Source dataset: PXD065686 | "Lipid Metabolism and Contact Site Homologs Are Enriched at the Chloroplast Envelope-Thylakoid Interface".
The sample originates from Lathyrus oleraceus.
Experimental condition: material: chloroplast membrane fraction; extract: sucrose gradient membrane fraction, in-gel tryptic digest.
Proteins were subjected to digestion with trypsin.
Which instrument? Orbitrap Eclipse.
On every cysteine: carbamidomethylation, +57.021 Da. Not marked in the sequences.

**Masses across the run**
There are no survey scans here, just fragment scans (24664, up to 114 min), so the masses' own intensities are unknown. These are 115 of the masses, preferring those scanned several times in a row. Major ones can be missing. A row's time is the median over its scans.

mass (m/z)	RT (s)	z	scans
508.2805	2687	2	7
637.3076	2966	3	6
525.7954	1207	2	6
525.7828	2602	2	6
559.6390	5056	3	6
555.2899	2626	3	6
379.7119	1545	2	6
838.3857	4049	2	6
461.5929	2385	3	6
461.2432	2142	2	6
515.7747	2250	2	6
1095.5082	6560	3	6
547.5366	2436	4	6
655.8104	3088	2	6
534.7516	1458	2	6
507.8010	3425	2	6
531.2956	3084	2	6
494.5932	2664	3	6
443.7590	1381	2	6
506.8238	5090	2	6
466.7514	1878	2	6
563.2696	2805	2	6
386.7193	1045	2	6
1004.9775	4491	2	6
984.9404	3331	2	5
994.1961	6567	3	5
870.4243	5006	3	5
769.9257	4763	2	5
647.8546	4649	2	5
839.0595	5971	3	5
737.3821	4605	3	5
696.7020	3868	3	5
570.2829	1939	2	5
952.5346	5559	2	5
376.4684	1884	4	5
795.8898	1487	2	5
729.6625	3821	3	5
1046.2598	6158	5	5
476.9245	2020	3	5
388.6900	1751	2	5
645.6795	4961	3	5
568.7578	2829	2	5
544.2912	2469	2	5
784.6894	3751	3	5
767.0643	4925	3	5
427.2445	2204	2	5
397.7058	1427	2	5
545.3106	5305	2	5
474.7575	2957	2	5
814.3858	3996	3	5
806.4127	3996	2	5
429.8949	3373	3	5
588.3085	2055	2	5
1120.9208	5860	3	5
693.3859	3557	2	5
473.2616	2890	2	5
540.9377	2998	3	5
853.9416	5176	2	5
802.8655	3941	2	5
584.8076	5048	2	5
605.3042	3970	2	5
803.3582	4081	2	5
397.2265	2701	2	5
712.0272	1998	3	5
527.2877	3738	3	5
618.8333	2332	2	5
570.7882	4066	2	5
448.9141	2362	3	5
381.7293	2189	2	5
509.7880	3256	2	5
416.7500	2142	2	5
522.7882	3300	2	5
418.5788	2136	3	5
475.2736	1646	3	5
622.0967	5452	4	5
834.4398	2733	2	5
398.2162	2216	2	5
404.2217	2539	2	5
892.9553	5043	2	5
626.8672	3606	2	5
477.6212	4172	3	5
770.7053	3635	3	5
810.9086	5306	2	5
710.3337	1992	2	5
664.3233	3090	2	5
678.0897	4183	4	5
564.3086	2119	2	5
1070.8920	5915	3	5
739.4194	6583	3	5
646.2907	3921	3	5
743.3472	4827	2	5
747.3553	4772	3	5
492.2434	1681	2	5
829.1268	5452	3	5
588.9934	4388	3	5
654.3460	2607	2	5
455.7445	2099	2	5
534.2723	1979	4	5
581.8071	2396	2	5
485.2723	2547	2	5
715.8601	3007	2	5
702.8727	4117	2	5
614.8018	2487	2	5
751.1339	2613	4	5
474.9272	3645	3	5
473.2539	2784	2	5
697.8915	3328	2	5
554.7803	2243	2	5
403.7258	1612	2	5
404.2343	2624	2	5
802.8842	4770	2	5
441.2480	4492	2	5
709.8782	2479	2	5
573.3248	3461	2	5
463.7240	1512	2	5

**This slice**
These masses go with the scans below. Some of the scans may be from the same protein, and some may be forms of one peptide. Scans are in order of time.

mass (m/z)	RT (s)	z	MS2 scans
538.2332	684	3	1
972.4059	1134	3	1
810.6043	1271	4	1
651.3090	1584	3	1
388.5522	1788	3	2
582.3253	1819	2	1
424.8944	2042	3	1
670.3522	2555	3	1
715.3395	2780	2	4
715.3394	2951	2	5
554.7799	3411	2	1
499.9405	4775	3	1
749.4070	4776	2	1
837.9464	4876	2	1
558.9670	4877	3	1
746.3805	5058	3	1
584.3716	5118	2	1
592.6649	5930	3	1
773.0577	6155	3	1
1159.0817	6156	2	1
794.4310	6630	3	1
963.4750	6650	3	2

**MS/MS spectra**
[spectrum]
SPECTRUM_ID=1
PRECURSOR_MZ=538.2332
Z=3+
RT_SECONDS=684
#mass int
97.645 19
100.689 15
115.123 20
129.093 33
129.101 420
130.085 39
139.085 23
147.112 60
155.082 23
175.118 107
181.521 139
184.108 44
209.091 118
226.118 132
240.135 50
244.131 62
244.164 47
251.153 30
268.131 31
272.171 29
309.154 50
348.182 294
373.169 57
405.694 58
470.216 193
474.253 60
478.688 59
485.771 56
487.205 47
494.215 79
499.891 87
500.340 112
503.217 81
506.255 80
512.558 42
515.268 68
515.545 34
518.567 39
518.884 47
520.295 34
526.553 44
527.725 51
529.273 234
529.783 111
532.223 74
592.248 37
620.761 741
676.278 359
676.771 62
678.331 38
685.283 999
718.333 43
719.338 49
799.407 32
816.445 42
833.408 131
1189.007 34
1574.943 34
Sequences that fit:
1. DKEGEDEDYSNRR 0.99
Fragment assignments: 175.118: y1, 348.182: y5²⁺, 405.694: y6²⁺, 470.216: y7²⁺, 527.725: y8²⁺, 592.248: y9²⁺, 620.761: y10²⁺, 685.283: y11²⁺, 499.891: y12³⁺, 244.131: b2, 373.169: b3, 515.268: y4-NH3, 678.331: y5-NH3, 676.278: y11-H2O²⁺, 676.771: y11-NH3²⁺, 226.118: b2-H2O, 532.223: p-H2O³⁺

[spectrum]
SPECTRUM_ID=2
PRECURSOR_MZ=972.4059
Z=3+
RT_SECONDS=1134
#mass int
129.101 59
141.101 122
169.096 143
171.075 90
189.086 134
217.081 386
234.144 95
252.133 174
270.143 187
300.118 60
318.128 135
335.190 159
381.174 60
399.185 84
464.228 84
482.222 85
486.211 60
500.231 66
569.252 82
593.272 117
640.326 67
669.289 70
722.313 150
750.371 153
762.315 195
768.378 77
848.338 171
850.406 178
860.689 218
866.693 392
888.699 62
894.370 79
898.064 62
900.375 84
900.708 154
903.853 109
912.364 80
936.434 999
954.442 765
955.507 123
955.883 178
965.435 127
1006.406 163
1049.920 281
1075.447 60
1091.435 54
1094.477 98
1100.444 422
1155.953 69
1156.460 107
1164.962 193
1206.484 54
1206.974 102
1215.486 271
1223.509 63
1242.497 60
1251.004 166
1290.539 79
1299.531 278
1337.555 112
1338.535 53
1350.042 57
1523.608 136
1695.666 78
Sequences that fit:
1. TDTPATETSTSQGDGENEEDKEEETSK 0.99
Fragment assignments: 234.144: y2, 335.190: y3, 464.228: y4, 593.272: y5, 722.313: y6, 850.406: y7, 965.435: y8, 1094.477: y9, 1223.509: y10, 1337.555: y11, 669.289: y11²⁺, 1523.608: y13, 762.315: y13²⁺, 1695.666: y15, 848.338: y15²⁺, 912.364: y16²⁺, 955.883: y17²⁺, 1006.406: y18²⁺, 1049.920: y19²⁺, 1100.444: y20²⁺, 1164.962: y21²⁺, 1215.486: y22²⁺, 1251.004: y23²⁺, 1299.531: y24²⁺, 866.693: y24³⁺, 1350.042: y25²⁺, 900.375: y25³⁺, 217.081: b2, 318.128: b3, 486.211: b5, 129.101: y1-H2O, 1206.484: y10-NH3, 903.853: y16-NH3²⁺, 1091.435: y20-H2O²⁺, 1155.953: y21-H2O²⁺, 1156.460: y21-NH3²⁺, 1206.974: y22-NH3²⁺, 1242.497: y23-NH3²⁺, 1290.539: y24-H2O²⁺, 300.118: b3-H2O, 569.252: b6-H2O, 189.086: a2, 141.101: int PA-CO, 169.096: int PA, 252.133: int TPA-H2O, 270.143: int TPA, 399.185: int PATE, 500.231: int PATET, 900.708: y25³⁺ isotope

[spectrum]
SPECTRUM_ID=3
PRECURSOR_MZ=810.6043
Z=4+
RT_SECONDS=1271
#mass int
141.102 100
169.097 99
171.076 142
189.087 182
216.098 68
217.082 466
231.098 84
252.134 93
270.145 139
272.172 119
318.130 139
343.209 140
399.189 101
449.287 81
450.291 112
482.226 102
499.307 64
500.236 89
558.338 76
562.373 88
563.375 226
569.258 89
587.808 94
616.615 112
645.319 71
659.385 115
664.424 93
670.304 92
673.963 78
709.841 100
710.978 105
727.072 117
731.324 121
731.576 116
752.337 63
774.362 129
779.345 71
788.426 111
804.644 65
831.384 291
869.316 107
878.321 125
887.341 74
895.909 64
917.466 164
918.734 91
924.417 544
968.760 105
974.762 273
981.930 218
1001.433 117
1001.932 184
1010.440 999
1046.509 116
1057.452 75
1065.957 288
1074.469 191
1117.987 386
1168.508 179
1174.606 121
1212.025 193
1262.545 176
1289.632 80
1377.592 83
Relative to scan 2, the neutral mass is about 324.19 Da heavier. Shared peaks include that scan's b2 and b3. Moved by the same mass: that scan's y2 to 558.338 (y5 here), y3 to 659.385 (y6 here), y4 to 788.426 (y7 here), y5 to 917.466 (y8 here), y6 to 1046.509 (y9 here).
Sequences that fit:
1. TDTPATETSTSQGDGENEEDKEEETSKAPR 0.99
Fragment assignments: 272.172: y2, 343.209: y3, 558.338: y5, 659.385: y6, 788.426: y7, 917.466: y8, 1046.509: y9, 1174.606: y10, 587.808: y10²⁺, 1289.632: y11, 645.319: y11²⁺, 709.841: y12²⁺, 774.362: y13²⁺, 831.384: y14²⁺, 895.909: y15²⁺, 924.417: y16²⁺, 616.615: y16³⁺, 981.930: y17²⁺, 1010.440: y18²⁺, 673.963: y18³⁺, 1074.469: y19²⁺, 1117.987: y20²⁺, 1168.508: y21²⁺, 779.345: y21³⁺, 1212.025: y22²⁺, 1262.545: y23²⁺, 1377.592: y25²⁺, 918.734: y25³⁺, 974.762: y27³⁺, 731.324: y27⁴⁺, 217.082: b2, 318.130: b3, 1001.433: y18-H2O²⁺, 1001.932: y18-NH3²⁺, 1065.957: y19-NH3²⁺, 569.258: b6-H2O, 189.087: a2, 141.102: int PA-CO, 169.097: int PA, 216.098: int SQ, 231.098: int TE, 252.134: int TPA-H2O, 270.145: int TPA, 399.189: int PATE, 500.236: int PATET, 731.576: y27⁴⁺ isotope

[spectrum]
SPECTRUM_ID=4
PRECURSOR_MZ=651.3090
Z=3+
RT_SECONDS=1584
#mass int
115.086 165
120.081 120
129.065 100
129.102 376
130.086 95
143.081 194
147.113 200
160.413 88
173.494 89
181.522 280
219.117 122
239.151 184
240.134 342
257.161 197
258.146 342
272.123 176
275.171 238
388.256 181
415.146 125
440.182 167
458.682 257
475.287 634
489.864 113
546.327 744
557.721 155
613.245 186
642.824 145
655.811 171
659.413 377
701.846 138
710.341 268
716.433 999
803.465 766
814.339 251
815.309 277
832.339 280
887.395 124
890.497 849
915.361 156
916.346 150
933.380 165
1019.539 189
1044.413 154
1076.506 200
Sequences that fit:
1. QKEEDSDTESSGLASIQK 0.99
Fragment assignments: 147.113: y1, 275.171: y2, 388.256: y3, 475.287: y4, 546.327: y5, 659.413: y6, 716.433: y7, 803.465: y8, 890.497: y9, 1019.539: y10, 257.161: b2, 832.339: b7, 933.380: b8, 129.102: y1-H2O, 130.086: y1-NH3, 258.146: y2-NH3, 710.341: y14-H2O²⁺, 239.151: b2-H2O, 240.134: b2-NH3, 120.081: b2-H2O²⁺, 613.245: b5-NH3, 815.309: b7-NH3, 915.361: b8-H2O, 916.346: b8-NH3, 458.682: b8-NH3²⁺, 1044.413: b9-H2O

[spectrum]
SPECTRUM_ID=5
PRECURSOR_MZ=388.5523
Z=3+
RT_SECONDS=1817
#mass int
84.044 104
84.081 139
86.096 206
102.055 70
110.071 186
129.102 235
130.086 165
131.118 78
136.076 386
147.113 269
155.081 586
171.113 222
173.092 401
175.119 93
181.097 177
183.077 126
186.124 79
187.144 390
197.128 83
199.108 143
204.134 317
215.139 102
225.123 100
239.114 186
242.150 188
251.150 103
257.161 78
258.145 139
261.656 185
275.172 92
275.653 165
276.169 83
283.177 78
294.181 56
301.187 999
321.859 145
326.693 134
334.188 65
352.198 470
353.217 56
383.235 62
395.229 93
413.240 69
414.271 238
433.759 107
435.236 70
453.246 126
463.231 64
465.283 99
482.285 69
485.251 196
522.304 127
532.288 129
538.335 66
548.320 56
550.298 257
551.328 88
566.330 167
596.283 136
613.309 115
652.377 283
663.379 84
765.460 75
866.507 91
Sequences that fit:
1. EAPTITHLPGK 0.99
Fragment assignments: 147.113: y1, 204.134: y2, 301.187: y3, 414.271: y4, 551.328: y5, 276.169: y5²⁺, 652.377: y6, 326.693: y6²⁺, 765.460: y7, 383.235: y7²⁺, 866.507: y8, 433.759: y8²⁺, 482.285: y9²⁺, 321.859: y9³⁺, 129.102: y1-H2O, 130.086: y1-NH3, 186.124: y2-H2O, 283.177: y3-H2O, 183.077: b2-H2O, 102.055: a1, 173.092: a2, 334.188: int ITH-H2O, 352.198: int ITH, 413.240: int PTIT, 453.246: int TITH, 465.283: int ITHL, 550.298: int PTITH, 663.379: int PTITHL, 84.044: immonium E-H2O, 84.081: immonium K-NH3, 86.096: immonium L/I, 110.071: immonium H

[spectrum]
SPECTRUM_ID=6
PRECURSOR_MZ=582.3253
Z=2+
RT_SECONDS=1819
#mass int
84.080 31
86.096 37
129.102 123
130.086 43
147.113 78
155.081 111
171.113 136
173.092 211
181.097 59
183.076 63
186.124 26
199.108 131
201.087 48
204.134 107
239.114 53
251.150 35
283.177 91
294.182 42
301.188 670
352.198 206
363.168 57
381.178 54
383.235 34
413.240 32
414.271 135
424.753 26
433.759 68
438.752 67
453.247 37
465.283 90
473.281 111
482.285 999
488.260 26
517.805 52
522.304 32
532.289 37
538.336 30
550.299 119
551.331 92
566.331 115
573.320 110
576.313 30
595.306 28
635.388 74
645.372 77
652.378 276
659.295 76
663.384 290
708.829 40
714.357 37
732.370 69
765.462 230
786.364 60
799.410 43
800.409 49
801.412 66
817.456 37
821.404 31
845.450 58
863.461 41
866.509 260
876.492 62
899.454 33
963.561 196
Same neutral mass as scan 5, at another charge and at about the same time. Shared peaks include scan 5's y4, y5, y6, y7, y7²⁺, y8, y8²⁺ and y9²⁺.
Sequences that fit:
1. EAPTITHLPGK 0.99
Fragment assignments: 147.113: y1, 204.134: y2, 301.188: y3, 414.271: y4, 551.331: y5, 652.378: y6, 765.462: y7, 383.235: y7²⁺, 866.509: y8, 433.759: y8²⁺, 963.561: y9, 482.285: y9²⁺, 517.805: y10²⁺, 201.087: b2, 863.461: b8, 129.102: y1-H2O, 130.086: y1-NH3, 186.124: y2-H2O, 283.177: y3-H2O, 424.753: y8-H2O²⁺, 473.281: y9-H2O²⁺, 183.076: b2-H2O, 381.178: b4-H2O, 595.306: b6-H2O, 732.370: b7-H2O, 845.450: b8-H2O, 173.092: a2, 573.320: p-H2O²⁺, 155.081: int PG, 171.113: int PT-CO, 181.097: int PT-H2O, 199.108: int PT, 239.114: int TH, 251.150: int HL, 352.198: int ITH, 413.240: int PTIT, 453.247: int TITH, 465.283: int ITHL, 550.299: int PTITH, 663.384: int PTITHL, 84.080: immonium K-NH3, 86.096: immonium L/I

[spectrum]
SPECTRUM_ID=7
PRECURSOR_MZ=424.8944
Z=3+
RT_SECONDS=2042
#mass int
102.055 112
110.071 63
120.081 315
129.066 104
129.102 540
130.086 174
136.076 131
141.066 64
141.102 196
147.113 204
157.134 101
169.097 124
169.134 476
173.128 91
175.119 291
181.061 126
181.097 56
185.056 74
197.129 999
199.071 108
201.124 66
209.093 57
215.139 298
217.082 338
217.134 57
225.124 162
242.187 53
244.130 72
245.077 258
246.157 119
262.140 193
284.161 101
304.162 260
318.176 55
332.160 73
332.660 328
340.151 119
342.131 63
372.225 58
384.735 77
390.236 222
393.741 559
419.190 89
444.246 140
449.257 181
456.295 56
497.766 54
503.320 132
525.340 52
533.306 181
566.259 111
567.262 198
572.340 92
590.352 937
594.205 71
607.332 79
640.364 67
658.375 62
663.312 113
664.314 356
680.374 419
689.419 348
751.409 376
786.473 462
Sequences that fit:
1. ELDEPVSLKDK 0.99
Fragment assignments: 147.113: y1, 262.140: y2, 390.236: y3, 503.320: y4, 590.352: y5, 689.419: y6, 786.473: y7, 393.741: y7²⁺, 129.102: y1-H2O, 130.086: y1-NH3, 244.130: y2-H2O, 372.225: y3-H2O, 572.340: y5-H2O, 384.735: y7-H2O²⁺, 449.257: y8-H2O²⁺, 225.124: b2-H2O, 340.151: b3-H2O, 102.055: a1, 215.139: a2, 284.161: int PVS, 342.131: int DEP, 444.246: int SLKD, 525.340: int PVSLK, 640.364: int PVSLKD

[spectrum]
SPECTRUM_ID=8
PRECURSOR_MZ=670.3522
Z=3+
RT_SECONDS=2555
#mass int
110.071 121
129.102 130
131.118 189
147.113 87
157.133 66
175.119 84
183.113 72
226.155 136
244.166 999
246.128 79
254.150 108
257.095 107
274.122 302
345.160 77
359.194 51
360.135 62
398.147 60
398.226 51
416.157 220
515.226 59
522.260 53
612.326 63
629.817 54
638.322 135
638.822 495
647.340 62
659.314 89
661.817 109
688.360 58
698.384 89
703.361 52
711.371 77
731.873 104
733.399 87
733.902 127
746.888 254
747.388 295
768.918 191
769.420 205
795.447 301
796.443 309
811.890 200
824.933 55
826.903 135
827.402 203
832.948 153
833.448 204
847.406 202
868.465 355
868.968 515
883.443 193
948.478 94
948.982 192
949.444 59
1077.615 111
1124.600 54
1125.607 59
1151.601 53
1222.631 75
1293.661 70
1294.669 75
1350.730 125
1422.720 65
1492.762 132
Sequences that fit:
1. LCAQAAGRPVNIVHYDPK 0.99
Fragment assignments: 147.113: y1, 244.166: y2, 359.194: y3, 522.260: y4, 659.314: y5, 733.399: y13²⁺, 768.918: y14²⁺, 832.948: y15²⁺, 868.465: y16²⁺, 948.478: y17²⁺, 274.122: b2, 345.160: b3, 1350.730: b13, 883.443: b16²⁺, 129.102: y1-H2O, 226.155: y2-H2O, 246.128: a2, 360.135: int CAQ, 416.157: int HYD, 515.226: int VHYD, 110.071: immonium H, 733.902: y13²⁺ isotope, 769.420: y14²⁺ isotope, 833.448: y15²⁺ isotope, 868.968: y16²⁺ isotope, 948.982: y17²⁺ isotope

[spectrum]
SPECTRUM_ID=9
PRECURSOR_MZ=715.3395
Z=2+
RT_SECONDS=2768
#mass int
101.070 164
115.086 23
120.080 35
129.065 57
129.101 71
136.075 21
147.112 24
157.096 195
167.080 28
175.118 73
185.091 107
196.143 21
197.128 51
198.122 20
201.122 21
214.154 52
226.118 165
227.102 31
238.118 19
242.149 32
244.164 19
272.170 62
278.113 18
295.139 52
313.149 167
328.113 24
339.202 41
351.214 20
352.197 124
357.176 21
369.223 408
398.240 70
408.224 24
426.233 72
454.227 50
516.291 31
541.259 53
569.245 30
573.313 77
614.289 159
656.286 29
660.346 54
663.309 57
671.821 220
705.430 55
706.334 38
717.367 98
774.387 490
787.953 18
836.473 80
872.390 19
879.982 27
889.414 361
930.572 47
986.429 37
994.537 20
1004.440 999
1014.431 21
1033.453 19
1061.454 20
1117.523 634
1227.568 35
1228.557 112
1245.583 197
Sequences that fit:
1. SPQIDDGGSGFPPR 0.99
Fragment assignments: 175.118: y1, 272.170: y2, 369.223: y3, 516.291: y4, 573.313: y5, 660.346: y6, 717.367: y7, 774.387: y8, 889.414: y9, 1004.440: y10, 1117.523: y11, 1245.583: y12, 671.821: y13²⁺, 185.091: b2, 313.149: b3, 426.233: b4, 541.259: b5, 656.286: b6, 1061.454: b11, 351.214: y3-H2O, 352.197: y3-NH3, 872.390: y9-NH3, 986.429: y10-H2O, 1227.568: y12-H2O, 1228.557: y12-NH3, 614.289: y12-H2O²⁺, 663.309: y13-NH3²⁺, 167.080: b2-H2O, 295.139: b3-H2O, 408.224: b4-H2O, 157.096: a2, 398.240: a4, 1033.453: a11, 706.334: p-H2O²⁺, 198.122: int PQ-CO, 214.154: int QI-CO, 226.118: int PQ, 242.149: int QI, 339.202: int PQI, 357.176: int QID, 454.227: int PQID, 101.070: immonium Q, 120.080: immonium F

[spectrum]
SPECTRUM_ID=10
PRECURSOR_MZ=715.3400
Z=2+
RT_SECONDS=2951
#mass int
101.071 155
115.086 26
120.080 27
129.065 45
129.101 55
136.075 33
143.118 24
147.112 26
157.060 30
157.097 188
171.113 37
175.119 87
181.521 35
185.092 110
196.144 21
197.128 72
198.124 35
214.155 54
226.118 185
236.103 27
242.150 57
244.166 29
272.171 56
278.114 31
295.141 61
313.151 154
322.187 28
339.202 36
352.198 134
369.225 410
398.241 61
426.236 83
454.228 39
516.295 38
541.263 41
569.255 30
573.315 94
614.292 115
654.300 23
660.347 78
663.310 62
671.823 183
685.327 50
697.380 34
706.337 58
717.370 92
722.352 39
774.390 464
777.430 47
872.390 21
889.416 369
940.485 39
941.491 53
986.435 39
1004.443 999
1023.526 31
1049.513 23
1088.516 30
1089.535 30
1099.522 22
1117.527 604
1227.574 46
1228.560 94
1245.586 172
The same precursor as scan 9, but 3 min later. Recurring here: that scan's y6, y7, y8, y9, y10, y11, y12 and y13²⁺.
Sequences that fit:
1. SPQIDDGGSGFPPR 0.99
Fragment assignments: 175.119: y1, 272.171: y2, 369.225: y3, 516.295: y4, 573.315: y5, 660.347: y6, 717.370: y7, 774.390: y8, 889.416: y9, 1004.443: y10, 1117.527: y11, 1245.586: y12, 671.823: y13²⁺, 185.092: b2, 313.151: b3, 426.236: b4, 541.263: b5, 352.198: y3-NH3, 872.390: y9-NH3, 986.435: y10-H2O, 1099.522: y11-H2O, 1227.574: y12-H2O, 1228.560: y12-NH3, 614.292: y12-H2O²⁺, 663.310: y13-NH3²⁺, 295.141: b3-H2O, 157.097: a2, 398.241: a4, 706.337: p-H2O²⁺, 198.124: int PQ-CO, 214.155: int QI-CO, 226.118: int PQ, 242.150: int QI, 339.202: int PQI, 454.228: int PQID, 569.255: int PQIDD, 101.071: immonium Q, 120.080: immonium F

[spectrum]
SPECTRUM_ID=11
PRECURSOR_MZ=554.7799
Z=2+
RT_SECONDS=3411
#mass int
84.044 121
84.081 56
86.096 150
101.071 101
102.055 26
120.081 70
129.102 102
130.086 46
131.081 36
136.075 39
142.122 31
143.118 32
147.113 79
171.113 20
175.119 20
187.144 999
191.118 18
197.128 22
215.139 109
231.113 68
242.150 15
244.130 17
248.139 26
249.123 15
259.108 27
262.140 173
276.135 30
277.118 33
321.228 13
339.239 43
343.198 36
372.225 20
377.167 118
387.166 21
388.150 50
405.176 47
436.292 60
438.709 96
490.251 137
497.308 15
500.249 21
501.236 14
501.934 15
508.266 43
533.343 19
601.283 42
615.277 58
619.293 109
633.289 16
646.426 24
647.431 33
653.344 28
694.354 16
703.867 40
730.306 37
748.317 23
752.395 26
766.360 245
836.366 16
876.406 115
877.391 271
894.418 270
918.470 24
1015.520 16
Sequences that fit:
1. TIQFELDDK 0.99
Fragment assignments: 147.113: y1, 262.140: y2, 377.167: y3, 490.251: y4, 619.293: y5, 766.360: y6, 894.418: y7, 215.139: b2, 343.198: b3, 129.102: y1-H2O, 130.086: y1-NH3, 244.130: y2-H2O, 601.283: y5-H2O, 876.406: y7-H2O, 877.391: y7-NH3, 438.709: y7-H2O²⁺, 197.128: b2-H2O, 187.144: a2, 242.150: int IQ, 248.139: int QF-CO, 249.123: int FE-CO, 259.108: int FE-H2O, 276.135: int QF, 277.118: int FE, 387.166: int QFE-H2O, 405.176: int QFE, 84.044: immonium E-H2O, 84.081: immonium K-NH3, 86.096: immonium L/I, 101.071: immonium Q, 102.055: immonium E, 120.081: immonium F

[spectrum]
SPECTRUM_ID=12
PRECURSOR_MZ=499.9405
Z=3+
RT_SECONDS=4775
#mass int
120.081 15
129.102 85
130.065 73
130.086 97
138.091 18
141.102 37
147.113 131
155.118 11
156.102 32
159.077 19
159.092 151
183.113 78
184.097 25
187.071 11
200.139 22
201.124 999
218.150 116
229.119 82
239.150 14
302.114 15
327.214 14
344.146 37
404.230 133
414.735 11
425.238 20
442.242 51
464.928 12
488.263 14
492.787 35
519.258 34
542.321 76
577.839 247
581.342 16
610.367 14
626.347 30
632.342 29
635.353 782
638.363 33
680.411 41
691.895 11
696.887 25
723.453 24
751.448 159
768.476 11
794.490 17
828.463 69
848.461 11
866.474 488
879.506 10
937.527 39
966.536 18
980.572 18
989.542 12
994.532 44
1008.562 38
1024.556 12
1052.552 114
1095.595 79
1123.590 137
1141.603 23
Sequences that fit:
1. DLDAVRPVIDWAK 0.99
Fragment assignments: 147.113: y1, 218.150: y2, 404.230: y3, 519.258: y4, 632.342: y5, 828.463: y7, 414.735: y7²⁺, 492.787: y8²⁺, 542.321: y9²⁺, 577.839: y10²⁺, 635.353: y11²⁺, 691.895: y12²⁺, 229.119: b2, 344.146: b3, 866.474: b8, 129.102: y1-H2O, 130.086: y1-NH3, 200.139: y2-H2O, 626.347: y11-H2O²⁺, 848.461: b8-H2O, 201.124: a2, 159.077: int DA-CO, 187.071: int DA, 302.114: int DW, 327.214: int AVR, 425.238: int PVID, 442.242: int DAVR, 159.092: immonium W

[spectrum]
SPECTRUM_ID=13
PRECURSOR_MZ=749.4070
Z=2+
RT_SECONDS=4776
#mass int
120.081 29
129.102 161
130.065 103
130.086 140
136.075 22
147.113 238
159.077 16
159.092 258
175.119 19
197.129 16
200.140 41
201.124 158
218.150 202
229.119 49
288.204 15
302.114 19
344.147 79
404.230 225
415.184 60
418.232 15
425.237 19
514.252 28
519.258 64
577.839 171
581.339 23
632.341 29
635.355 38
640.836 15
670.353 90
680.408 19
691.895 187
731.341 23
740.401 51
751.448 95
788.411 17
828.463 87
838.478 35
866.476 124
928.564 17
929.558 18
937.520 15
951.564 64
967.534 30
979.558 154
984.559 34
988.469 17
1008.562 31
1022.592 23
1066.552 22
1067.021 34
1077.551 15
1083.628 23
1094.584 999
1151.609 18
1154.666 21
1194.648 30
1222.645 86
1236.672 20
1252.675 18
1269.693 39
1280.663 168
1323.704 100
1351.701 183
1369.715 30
The same neutral mass as scan 12, in a different charge state and at about the same time. Shared peaks include that scan's y2, y3, y4, y5, y7, y10²⁺, y11²⁺ and y12²⁺.
Sequences that fit:
1. DLDAVRPVIDWAK 0.99
Fragment assignments: 147.113: y1, 218.150: y2, 404.230: y3, 519.258: y4, 632.341: y5, 828.463: y7, 984.559: y8, 1083.628: y9, 1154.666: y10, 577.839: y10²⁺, 1269.693: y11, 635.355: y11²⁺, 691.895: y12²⁺, 229.119: b2, 344.147: b3, 415.184: b4, 514.252: b5, 670.353: b6, 866.476: b8, 979.558: b9, 1094.584: b10, 1280.663: b11, 640.836: b11²⁺, 1351.701: b12, 129.102: y1-H2O, 130.086: y1-NH3, 200.140: y2-H2O, 967.534: y8-NH3, 1252.675: y11-NH3, 1077.551: b10-NH3, 201.124: a2, 838.478: a8, 951.564: a9, 1323.704: a12, 740.401: p-H2O²⁺, 197.129: int PV, 302.114: int DW, 159.092: immonium W

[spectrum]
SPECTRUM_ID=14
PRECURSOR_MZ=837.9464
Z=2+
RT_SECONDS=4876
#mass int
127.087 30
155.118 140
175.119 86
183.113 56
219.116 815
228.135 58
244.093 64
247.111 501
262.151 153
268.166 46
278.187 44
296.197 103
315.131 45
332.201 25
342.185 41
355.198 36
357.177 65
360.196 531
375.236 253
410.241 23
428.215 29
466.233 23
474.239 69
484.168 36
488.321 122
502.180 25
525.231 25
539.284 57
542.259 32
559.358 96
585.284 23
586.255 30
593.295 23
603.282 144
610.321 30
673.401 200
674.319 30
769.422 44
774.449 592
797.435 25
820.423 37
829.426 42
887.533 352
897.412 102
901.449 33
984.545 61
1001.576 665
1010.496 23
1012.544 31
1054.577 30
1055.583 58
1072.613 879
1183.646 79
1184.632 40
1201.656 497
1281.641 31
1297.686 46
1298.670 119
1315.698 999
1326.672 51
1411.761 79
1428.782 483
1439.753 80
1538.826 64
Sequences that fit:
1. M[Oxidation]VLNEANLTNAILSR 0.99
Fragment assignments: 175.119: y1, 262.151: y2, 375.236: y3, 488.321: y4, 559.358: y5, 673.401: y6, 774.449: y7, 887.533: y8, 1001.576: y9, 1072.613: y10, 1201.656: y11, 1315.698: y12, 1428.782: y13, 247.111: b2, 360.196: b3, 474.239: b4, 603.282: b5, 674.319: b6, 901.449: b8, 984.545: y9-NH3, 1055.583: y10-NH3, 1183.646: y11-H2O, 1184.632: y11-NH3, 1297.686: y12-H2O, 1298.670: y12-NH3, 1411.761: y13-NH3, 183.113: b2-CH4SO, 296.197: b3-CH4SO, 342.185: b3-H2O, 410.241: b4-CH4SO, 539.284: b5-CH4SO, 586.255: b5-NH3, 610.321: b6-CH4SO, 219.116: a2, 332.201: a3, 228.135: int LN, 244.093: int NE, 315.131: int NEA, 357.177: int LNE, 428.215: int LNEA

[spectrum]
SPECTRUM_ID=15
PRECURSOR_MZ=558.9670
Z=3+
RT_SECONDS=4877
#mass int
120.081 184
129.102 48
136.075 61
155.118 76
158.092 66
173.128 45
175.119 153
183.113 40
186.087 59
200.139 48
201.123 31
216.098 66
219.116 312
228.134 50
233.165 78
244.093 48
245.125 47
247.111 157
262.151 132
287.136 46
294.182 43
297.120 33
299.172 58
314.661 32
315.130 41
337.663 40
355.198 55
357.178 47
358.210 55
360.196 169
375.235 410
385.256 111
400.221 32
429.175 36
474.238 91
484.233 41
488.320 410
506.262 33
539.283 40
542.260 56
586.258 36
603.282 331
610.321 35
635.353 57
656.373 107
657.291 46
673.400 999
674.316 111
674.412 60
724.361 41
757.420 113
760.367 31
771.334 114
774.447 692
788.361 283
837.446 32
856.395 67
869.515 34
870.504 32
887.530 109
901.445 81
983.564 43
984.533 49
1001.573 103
Same neutral mass as scan 14, at another charge and at about the same time. Recurring here: that scan's y1, y2, y3, y4, y6, y7, y8 and y9.
Sequences that fit:
1. M[Oxidation]VLNEANLTNAILSR 0.99
Fragment assignments: 175.119: y1, 262.151: y2, 375.235: y3, 488.320: y4, 673.400: y6, 774.447: y7, 887.530: y8, 1001.573: y9, 247.111: b2, 360.196: b3, 474.238: b4, 603.282: b5, 674.316: b6, 788.361: b7, 901.445: b8, 158.092: y1-NH3, 245.125: y2-NH3, 358.210: y3-NH3, 656.373: y6-NH3, 757.420: y7-NH3, 869.515: y8-H2O, 870.504: y8-NH3, 983.564: y9-H2O, 183.113: b2-CH4SO, 539.283: b5-CH4SO, 586.258: b5-NH3, 610.321: b6-CH4SO, 657.291: b6-NH3, 724.361: b7-CH4SO, 771.334: b7-NH3, 837.446: b8-CH4SO, 219.116: a2, 760.367: a7, 173.128: int LS-CO, 186.087: int AN, 200.139: int LN-CO, 201.123: int LS, 216.098: int TN, 228.134: int LN, 244.093: int NE, 287.136: int TNA, 297.120: int NEA-H2O, 299.172: int ANL, 315.130: int NEA, 357.178: int LNE, 400.221: int ANLT, 429.175: int NEAN

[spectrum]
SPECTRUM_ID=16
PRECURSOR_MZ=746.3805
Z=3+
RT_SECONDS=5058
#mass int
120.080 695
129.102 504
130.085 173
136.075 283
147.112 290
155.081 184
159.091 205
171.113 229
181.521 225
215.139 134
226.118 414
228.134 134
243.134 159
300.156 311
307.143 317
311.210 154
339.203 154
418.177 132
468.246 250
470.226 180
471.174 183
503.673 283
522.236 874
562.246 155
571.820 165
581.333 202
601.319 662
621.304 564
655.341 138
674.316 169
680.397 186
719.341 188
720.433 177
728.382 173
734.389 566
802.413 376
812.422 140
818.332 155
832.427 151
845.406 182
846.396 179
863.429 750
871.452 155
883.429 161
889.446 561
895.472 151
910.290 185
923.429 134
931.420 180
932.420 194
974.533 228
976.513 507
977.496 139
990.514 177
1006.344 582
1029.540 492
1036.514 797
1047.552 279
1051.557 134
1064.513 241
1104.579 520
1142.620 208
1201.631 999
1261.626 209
Sequences that fit:
1. YAKPDSGIGFPGALELVSQCK 0.99
Fragment assignments: 147.112: y1, 307.143: y2, 522.236: y4, 621.304: y5, 734.389: y6, 863.429: y7, 976.513: y8, 1047.552: y9, 1104.579: y10, 1201.631: y11, 601.319: y11²⁺, 719.341: b7, 832.427: b8, 889.446: b9, 1036.514: b10, 1261.626: b13, 129.102: y1-H2O, 130.085: y1-NH3, 418.177: y3-NH3, 846.396: y7-NH3, 1029.540: y9-H2O, 155.081: int PG, 171.113: int GI, 215.139: int LE-CO, 226.118: int PGA, 228.134: int GIG, 243.134: int LE, 339.203: int PGAL, 468.246: int PGALE, 470.226: int PDSGI, 581.333: int PGALEL, 120.080: immonium F, 136.075: immonium Y

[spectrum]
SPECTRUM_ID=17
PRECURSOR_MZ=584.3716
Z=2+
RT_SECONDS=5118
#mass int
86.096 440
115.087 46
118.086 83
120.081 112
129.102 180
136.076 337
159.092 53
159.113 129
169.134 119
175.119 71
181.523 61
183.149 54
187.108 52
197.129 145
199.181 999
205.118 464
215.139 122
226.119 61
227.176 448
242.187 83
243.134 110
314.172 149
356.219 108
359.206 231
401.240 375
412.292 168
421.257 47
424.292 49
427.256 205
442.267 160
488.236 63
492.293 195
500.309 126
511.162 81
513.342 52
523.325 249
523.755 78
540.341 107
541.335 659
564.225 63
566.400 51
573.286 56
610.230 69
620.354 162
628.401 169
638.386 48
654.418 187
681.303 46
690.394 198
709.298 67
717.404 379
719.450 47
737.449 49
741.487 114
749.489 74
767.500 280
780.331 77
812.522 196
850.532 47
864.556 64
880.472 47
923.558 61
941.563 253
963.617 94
Sequences that fit:
1. ILEALKVPVSV 0.99
Fragment assignments: 118.086: y1, 205.118: y2, 401.240: y4, 500.309: y5, 628.401: y6, 741.487: y7, 812.522: y8, 941.563: y9, 227.176: b2, 356.219: b3, 427.256: b4, 540.341: b5, 767.500: b7, 864.556: b8, 963.617: b9, 187.108: y2-H2O, 923.558: y9-H2O, 749.489: b7-H2O, 199.181: a2, 169.134: int VP-CO, 197.129: int VP, 215.139: int LE-CO, 242.187: int LK, 243.134: int LE, 314.172: int LEA, 412.292: int ALKV, 424.292: int KVPV, 442.267: int EALK, 86.096: immonium L/I

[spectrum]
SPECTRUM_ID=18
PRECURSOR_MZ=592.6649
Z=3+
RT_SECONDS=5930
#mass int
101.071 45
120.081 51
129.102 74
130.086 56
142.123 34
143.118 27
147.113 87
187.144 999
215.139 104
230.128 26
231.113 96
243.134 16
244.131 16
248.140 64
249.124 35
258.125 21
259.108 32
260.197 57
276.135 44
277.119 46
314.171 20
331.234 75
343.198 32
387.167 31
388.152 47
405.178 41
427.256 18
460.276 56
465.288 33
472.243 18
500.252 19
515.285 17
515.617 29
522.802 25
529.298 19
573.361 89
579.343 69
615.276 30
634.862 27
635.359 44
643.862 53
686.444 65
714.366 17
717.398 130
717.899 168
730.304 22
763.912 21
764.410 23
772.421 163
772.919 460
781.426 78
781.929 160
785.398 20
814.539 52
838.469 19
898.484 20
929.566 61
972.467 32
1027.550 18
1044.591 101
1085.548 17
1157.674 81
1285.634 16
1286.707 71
Relative to scan 11, the neutral mass is about 667.43 Da heavier. Recurring here: that scan's b2, b3 and y1. Moved by the same mass: that scan's y2 to 929.566 (y8 here), y3 to 1044.591 (y9 here), y4 to 1157.674 (y10 here), y5 to 1286.707 (y11 here).
Sequences that fit:
1. TIQFELDDKILEALK 0.99
Fragment assignments: 147.113: y1, 260.197: y2, 331.234: y3, 460.276: y4, 573.361: y5, 686.444: y6, 814.539: y7, 929.566: y8, 465.288: y8²⁺, 1044.591: y9, 522.802: y9²⁺, 1157.674: y10, 579.343: y10²⁺, 1286.707: y11, 643.862: y11²⁺, 717.398: y12²⁺, 781.426: y13²⁺, 215.139: b2, 343.198: b3, 129.102: y1-H2O, 130.086: y1-NH3, 634.862: y11-H2O²⁺, 772.421: y13-H2O²⁺, 772.919: y13-NH3²⁺, 187.144: a2, 243.134: int EL, 244.131: int DK, 248.140: int QF-CO, 249.124: int FE-CO, 259.108: int FE-H2O, 276.135: int QF, 277.119: int FE, 314.171: int LEA, 387.167: int QFE-H2O, 405.178: int QFE, 427.256: int ILEA, 472.243: int LDDK, 101.071: immonium Q, 120.081: immonium F, 717.899: y12²⁺ isotope

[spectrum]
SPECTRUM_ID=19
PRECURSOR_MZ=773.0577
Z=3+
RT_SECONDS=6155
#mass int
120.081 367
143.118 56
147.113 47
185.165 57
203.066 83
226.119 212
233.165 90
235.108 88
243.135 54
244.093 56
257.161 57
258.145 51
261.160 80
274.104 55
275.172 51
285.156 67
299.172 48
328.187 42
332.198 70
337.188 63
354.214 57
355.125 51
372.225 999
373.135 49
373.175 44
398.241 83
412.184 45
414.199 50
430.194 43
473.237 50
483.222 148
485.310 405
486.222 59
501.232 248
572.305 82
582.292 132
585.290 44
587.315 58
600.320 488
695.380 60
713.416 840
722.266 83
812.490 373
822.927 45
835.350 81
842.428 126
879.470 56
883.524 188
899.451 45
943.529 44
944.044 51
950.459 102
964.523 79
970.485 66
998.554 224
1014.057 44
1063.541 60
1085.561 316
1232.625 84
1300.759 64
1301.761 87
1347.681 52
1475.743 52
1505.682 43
Sequences that fit:
1. SDLGGAVIEGADFSDAVLDLPQK 0.99
Fragment assignments: 147.113: y1, 275.172: y2, 372.225: y3, 485.310: y4, 713.416: y6, 812.490: y7, 883.524: y8, 998.554: y9, 1347.681: y12, 1475.743: y14, 203.066: b2, 373.175: b4, 430.194: b5, 501.232: b6, 842.428: b9, 899.451: b10, 970.485: b11, 1505.682: b16, 257.161: y2-H2O, 258.145: y2-NH3, 354.214: y3-H2O, 412.184: b5-H2O, 483.222: b6-H2O, 582.292: b7-H2O, 695.380: b8-H2O, 473.237: a6, 226.119: int PQ, 235.108: int FS, 243.135: int IE, 244.093: int GAD, 274.104: int SDA, 285.156: int GGAV, 299.172: int LGGA, 328.187: int VLD, 373.135: int EGAD, 120.081: immonium F

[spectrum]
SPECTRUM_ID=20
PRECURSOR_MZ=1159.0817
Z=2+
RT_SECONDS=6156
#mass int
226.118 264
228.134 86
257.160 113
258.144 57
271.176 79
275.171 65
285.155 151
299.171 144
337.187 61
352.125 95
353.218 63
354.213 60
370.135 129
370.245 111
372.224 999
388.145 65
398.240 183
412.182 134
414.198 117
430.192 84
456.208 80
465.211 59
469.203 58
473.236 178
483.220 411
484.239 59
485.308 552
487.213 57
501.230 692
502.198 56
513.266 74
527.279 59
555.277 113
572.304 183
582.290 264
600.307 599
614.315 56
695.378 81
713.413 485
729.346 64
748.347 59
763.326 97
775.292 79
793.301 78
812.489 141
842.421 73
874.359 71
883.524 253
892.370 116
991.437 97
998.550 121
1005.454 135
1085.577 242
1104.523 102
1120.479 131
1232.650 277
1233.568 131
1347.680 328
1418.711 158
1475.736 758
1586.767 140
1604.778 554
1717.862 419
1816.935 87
Same neutral mass as scan 19, at another charge and at about the same time. Recurring here: that scan's y3, y4, y6, y7, y8, y9, y12 and y14.
Sequences that fit:
1. SDLGGAVIEGADFSDAVLDLPQK 0.99
Fragment assignments: 275.171: y2, 372.224: y3, 485.308: y4, 713.413: y6, 812.489: y7, 883.524: y8, 998.550: y9, 1085.577: y10, 1232.650: y11, 1347.680: y12, 1418.711: y13, 1475.736: y14, 1604.778: y15, 1816.935: y17, 430.192: b5, 501.230: b6, 842.421: b9, 257.160: y2-H2O, 258.144: y2-NH3, 354.213: y3-H2O, 1586.767: y15-H2O, 412.182: b5-H2O, 483.220: b6-H2O, 582.290: b7-H2O, 695.378: b8-H2O, 473.236: a6, 226.118: int PQ, 228.134: int LGG, 285.155: int GGAV, 299.171: int LGGA

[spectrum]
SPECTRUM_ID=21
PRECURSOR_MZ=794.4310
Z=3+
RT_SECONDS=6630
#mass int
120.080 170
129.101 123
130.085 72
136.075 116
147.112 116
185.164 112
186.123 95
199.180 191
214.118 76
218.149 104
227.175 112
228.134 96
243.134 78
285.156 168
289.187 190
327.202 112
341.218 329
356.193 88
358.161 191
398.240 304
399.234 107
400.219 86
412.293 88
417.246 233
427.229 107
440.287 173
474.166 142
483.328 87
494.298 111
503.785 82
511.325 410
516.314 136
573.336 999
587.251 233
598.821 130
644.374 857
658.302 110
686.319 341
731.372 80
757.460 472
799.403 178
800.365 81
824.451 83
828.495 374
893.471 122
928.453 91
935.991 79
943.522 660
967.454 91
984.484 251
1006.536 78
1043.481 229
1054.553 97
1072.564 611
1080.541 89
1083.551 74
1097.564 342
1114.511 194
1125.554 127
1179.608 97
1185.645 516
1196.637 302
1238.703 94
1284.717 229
Sequences that fit:
1. ILNVAPSECIVIEDALAGVQAAK 0.99
Fragment assignments: 147.112: y1, 218.149: y2, 289.187: y3, 417.246: y4, 516.314: y5, 573.336: y6, 644.374: y7, 757.460: y8, 828.495: y9, 943.522: y10, 1072.564: y11, 1185.645: y12, 1284.717: y13, 935.991: y18²⁺, 227.175: b2, 341.218: b3, 440.287: b4, 511.325: b5, 824.451: b8, 984.484: b9, 1097.564: b10, 1196.637: b11, 129.101: y1-H2O, 130.085: y1-NH3, 399.234: y4-H2O, 400.219: y4-NH3, 1054.553: y11-H2O, 494.298: b5-NH3, 967.454: b9-NH3, 1080.541: b10-NH3, 1179.608: b11-NH3, 199.180: a2, 412.293: a4, 483.328: a5, 186.123: int NV-CO, 214.118: int NV, 228.134: int LN, 243.134: int IE, 285.156: int NVA, 327.202: int LNV, 356.193: int AGVQ, 358.161: int IED, 398.240: int LNVA, 474.166: int PSEC, 587.251: int PSECI, 686.319: int PSECIV

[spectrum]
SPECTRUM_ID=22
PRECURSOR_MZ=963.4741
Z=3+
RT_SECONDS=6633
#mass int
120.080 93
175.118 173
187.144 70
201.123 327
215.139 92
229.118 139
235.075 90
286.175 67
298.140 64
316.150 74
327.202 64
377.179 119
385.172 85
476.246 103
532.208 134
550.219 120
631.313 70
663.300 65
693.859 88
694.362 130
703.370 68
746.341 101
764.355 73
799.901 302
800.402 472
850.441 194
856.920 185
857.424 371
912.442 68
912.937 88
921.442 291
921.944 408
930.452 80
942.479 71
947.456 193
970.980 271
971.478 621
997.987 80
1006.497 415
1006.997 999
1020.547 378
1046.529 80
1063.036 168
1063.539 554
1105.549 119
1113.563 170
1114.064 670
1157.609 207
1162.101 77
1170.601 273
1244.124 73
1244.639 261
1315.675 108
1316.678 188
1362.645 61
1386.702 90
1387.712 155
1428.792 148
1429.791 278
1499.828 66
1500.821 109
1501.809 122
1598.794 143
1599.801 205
Sequences that fit:
1. DLSSM[Oxidation]LTLAVENPDAASHGIFNIVSDR 0.99
Fragment assignments: 175.118: y1, 377.179: y3, 476.246: y4, 703.370: y6, 850.441: y7, 1020.547: y9, 1157.609: y10, 1244.639: y11, 1315.675: y12, 1386.702: y13, 693.859: y13²⁺, 1598.794: y15, 799.901: y15²⁺, 856.920: y16²⁺, 921.442: y17²⁺, 970.980: y18²⁺, 1006.497: y19²⁺, 1063.036: y20²⁺, 1113.563: y21²⁺, 229.118: b2, 316.150: b3, 550.219: b5, 663.300: b6, 764.355: b7, 912.442: y17-H2O²⁺, 912.937: y17-NH3²⁺, 997.987: y19-NH3²⁺, 298.140: b3-H2O, 385.172: b4-H2O, 532.208: b5-H2O, 746.341: b7-H2O, 930.452: b9-H2O, 201.123: a2, 187.144: int LT-CO, 215.139: int LT, 235.075: int SM[Oxidation], 286.175: int TLA, 327.202: int NIV, 120.080: immonium F, 694.362: y13²⁺ isotope, 800.402: y15²⁺ isotope, 857.424: y16²⁺ isotope, 921.944: y17²⁺ isotope, 971.478: y18²⁺ isotope, 1599.801: y15 isotope

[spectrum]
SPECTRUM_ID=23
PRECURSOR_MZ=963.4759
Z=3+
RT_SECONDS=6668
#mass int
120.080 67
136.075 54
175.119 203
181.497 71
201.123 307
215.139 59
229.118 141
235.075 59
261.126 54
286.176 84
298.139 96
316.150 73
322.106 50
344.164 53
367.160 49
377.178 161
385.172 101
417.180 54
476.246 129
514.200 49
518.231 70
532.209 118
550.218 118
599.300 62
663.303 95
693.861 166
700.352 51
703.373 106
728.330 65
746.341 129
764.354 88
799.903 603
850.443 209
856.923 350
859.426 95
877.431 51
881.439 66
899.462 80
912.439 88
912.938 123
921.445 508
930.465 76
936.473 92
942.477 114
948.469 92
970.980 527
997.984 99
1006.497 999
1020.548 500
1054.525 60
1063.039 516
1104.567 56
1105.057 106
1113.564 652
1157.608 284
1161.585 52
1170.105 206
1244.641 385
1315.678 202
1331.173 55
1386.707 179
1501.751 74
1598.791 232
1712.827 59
Same precursor as scan 22. Shared peaks include that scan's y15, y15²⁺, y16²⁺, y17²⁺, y18²⁺, y19²⁺, y20²⁺ and y21²⁺.
Sequences that fit:
1. DLSSM[Oxidation]LTLAVENPDAASHGIFNIVSDR 0.99
Fragment assignments: 175.119: y1, 377.178: y3, 476.246: y4, 703.373: y6, 850.443: y7, 1020.548: y9, 1157.608: y10, 1244.641: y11, 1315.678: y12, 1386.707: y13, 693.861: y13²⁺, 1501.751: y14, 1598.791: y15, 799.903: y15²⁺, 1712.827: y16, 856.923: y16²⁺, 921.445: y17²⁺, 970.980: y18²⁺, 1006.497: y19²⁺, 1063.039: y20²⁺, 1113.564: y21²⁺, 1170.105: y22²⁺, 229.118: b2, 316.150: b3, 550.218: b5, 663.303: b6, 764.354: b7, 877.431: b8, 948.469: b9, 912.439: y17-H2O²⁺, 912.938: y17-NH3²⁺, 997.984: y19-NH3²⁺, 1054.525: y20-NH3²⁺, 1104.567: y21-H2O²⁺, 1105.057: y21-NH3²⁺, 1161.585: y22-NH3²⁺, 298.139: b3-H2O, 385.172: b4-H2O, 532.209: b5-H2O, 599.300: b6-CH4SO, 700.352: b7-CH4SO, 746.341: b7-H2O, 859.426: b8-H2O, 930.465: b9-H2O, 201.123: a2, 215.139: int LT, 235.075: int SM[Oxidation], 261.126: int M[Oxidation]L, 286.176: int TLA, 322.106: int SSM[Oxidation], 120.080: immonium F

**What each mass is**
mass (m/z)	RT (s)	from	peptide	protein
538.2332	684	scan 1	DKEGEDEDYSNRR	Uncharacterized protein (A0A9D4WWG7)
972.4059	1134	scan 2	TDTPATETSTSQGDGENEEDKEEETSK	Calnexin homolog (A0A9D4ZT44)
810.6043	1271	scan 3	TDTPATETSTSQGDGENEEDKEEETSKAPR	Calnexin homolog (A0A9D4ZT44)
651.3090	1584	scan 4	QKEEDSDTESSGLASIQK	Calnexin homolog (A0A9D4ZT44)
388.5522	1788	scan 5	EAPTITHLPGK	Uncharacterized protein (A0A9D4WWG7)
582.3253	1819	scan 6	EAPTITHLPGK	Uncharacterized protein (A0A9D4WWG7)
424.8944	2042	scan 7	ELDEPVSLKDK	Calnexin homolog (A0A9D4ZT44)
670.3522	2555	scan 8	LCAQAAGRPVNIVHYDPK	Chloroplast stem-loop binding protein of 41 kDa a (A0A9D4W580)
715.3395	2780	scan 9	SPQIDDGGSGFPPR	Uncharacterized protein (A0A9D4WWG7)
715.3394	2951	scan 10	SPQIDDGGSGFPPR	Uncharacterized protein (A0A9D4WWG7)
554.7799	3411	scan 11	TIQFELDDK	Chloroplast stem-loop binding protein of 41 kDa a (A0A9D4W580)
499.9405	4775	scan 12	DLDAVRPVIDWAK	Chloroplast stem-loop binding protein of 41 kDa a (A0A9D4W580)
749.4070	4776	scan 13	DLDAVRPVIDWAK	Chloroplast stem-loop binding protein of 41 kDa a (A0A9D4W580)
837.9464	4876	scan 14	M[Oxidation]VLNEANLTNAILSR	Thylakoid lumenal protein TL20.3, chloroplastic (A0A9D4YLC0)
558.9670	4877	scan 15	M[Oxidation]VLNEANLTNAILSR	Thylakoid lumenal protein TL20.3, chloroplastic (A0A9D4YLC0)
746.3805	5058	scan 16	YAKPDSGIGFPGALELVSQCK	Protein SUPPRESSOR OF QUENCHING 1 (A0A9D4XT53)
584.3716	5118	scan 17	ILEALKVPVSV	Chloroplast stem-loop binding protein of 41 kDa a (A0A9D4W580)
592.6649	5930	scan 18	TIQFELDDKILEALK	Chloroplast stem-loop binding protein of 41 kDa a (A0A9D4W580)
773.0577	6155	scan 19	SDLGGAVIEGADFSDAVLDLPQK	Thylakoid lumenal protein TL20.3, chloroplastic (A0A9D4YLC0)
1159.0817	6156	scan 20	SDLGGAVIEGADFSDAVLDLPQK	Thylakoid lumenal protein TL20.3, chloroplastic (A0A9D4YLC0)
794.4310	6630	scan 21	ILNVAPSECIVIEDALAGVQAAK	Protein SUPPRESSOR OF QUENCHING 1 (A0A9D4XT53)
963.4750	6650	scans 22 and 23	DLSSM[Oxidation]LTLAVENPDAASHGIFNIVSDR	Chloroplast stem-loop binding protein of 41 kDa a (A0A9D4W580)

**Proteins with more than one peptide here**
- Scans 1, 5, 6, 9 and 10: 3 peptides of Uncharacterized protein (KIW84_054683, A0A9D4WWG7). These scans cover residues 175-185, 188-201 and 234-246 of its 248 residues.
- Scans 2, 3, 4 and 7: 4 peptides of Calnexin homolog (KIW84_071049, A0A9D4ZT44). These scans cover residues 88-98, 418-435 and 503-532 of its 539 residues.
- Scans 8, 11, 12, 13, 17, 18, 22 and 23: 6 peptides of Chloroplast stem-loop binding protein of 41 kDa a (KIW84_061687, A0A9D4W580). These scans cover residues 163-175, 273-299, 309-326 and 382-401 of its 401 residues.
- Scans 14, 15, 19 and 20: 2 peptides of Thylakoid lumenal protein TL20.3, chloroplastic (KIW84_025236, A0A9D4YLC0). These scans cover residues 155-169 and 175-197 of its 261 residues.
- Scans 16 and 21: 2 peptides of Protein SUPPRESSOR OF QUENCHING 1 (KIW84_030628, A0A9D4XT53). These scans cover residues 152-172 and 228-250 of its 1139 residues.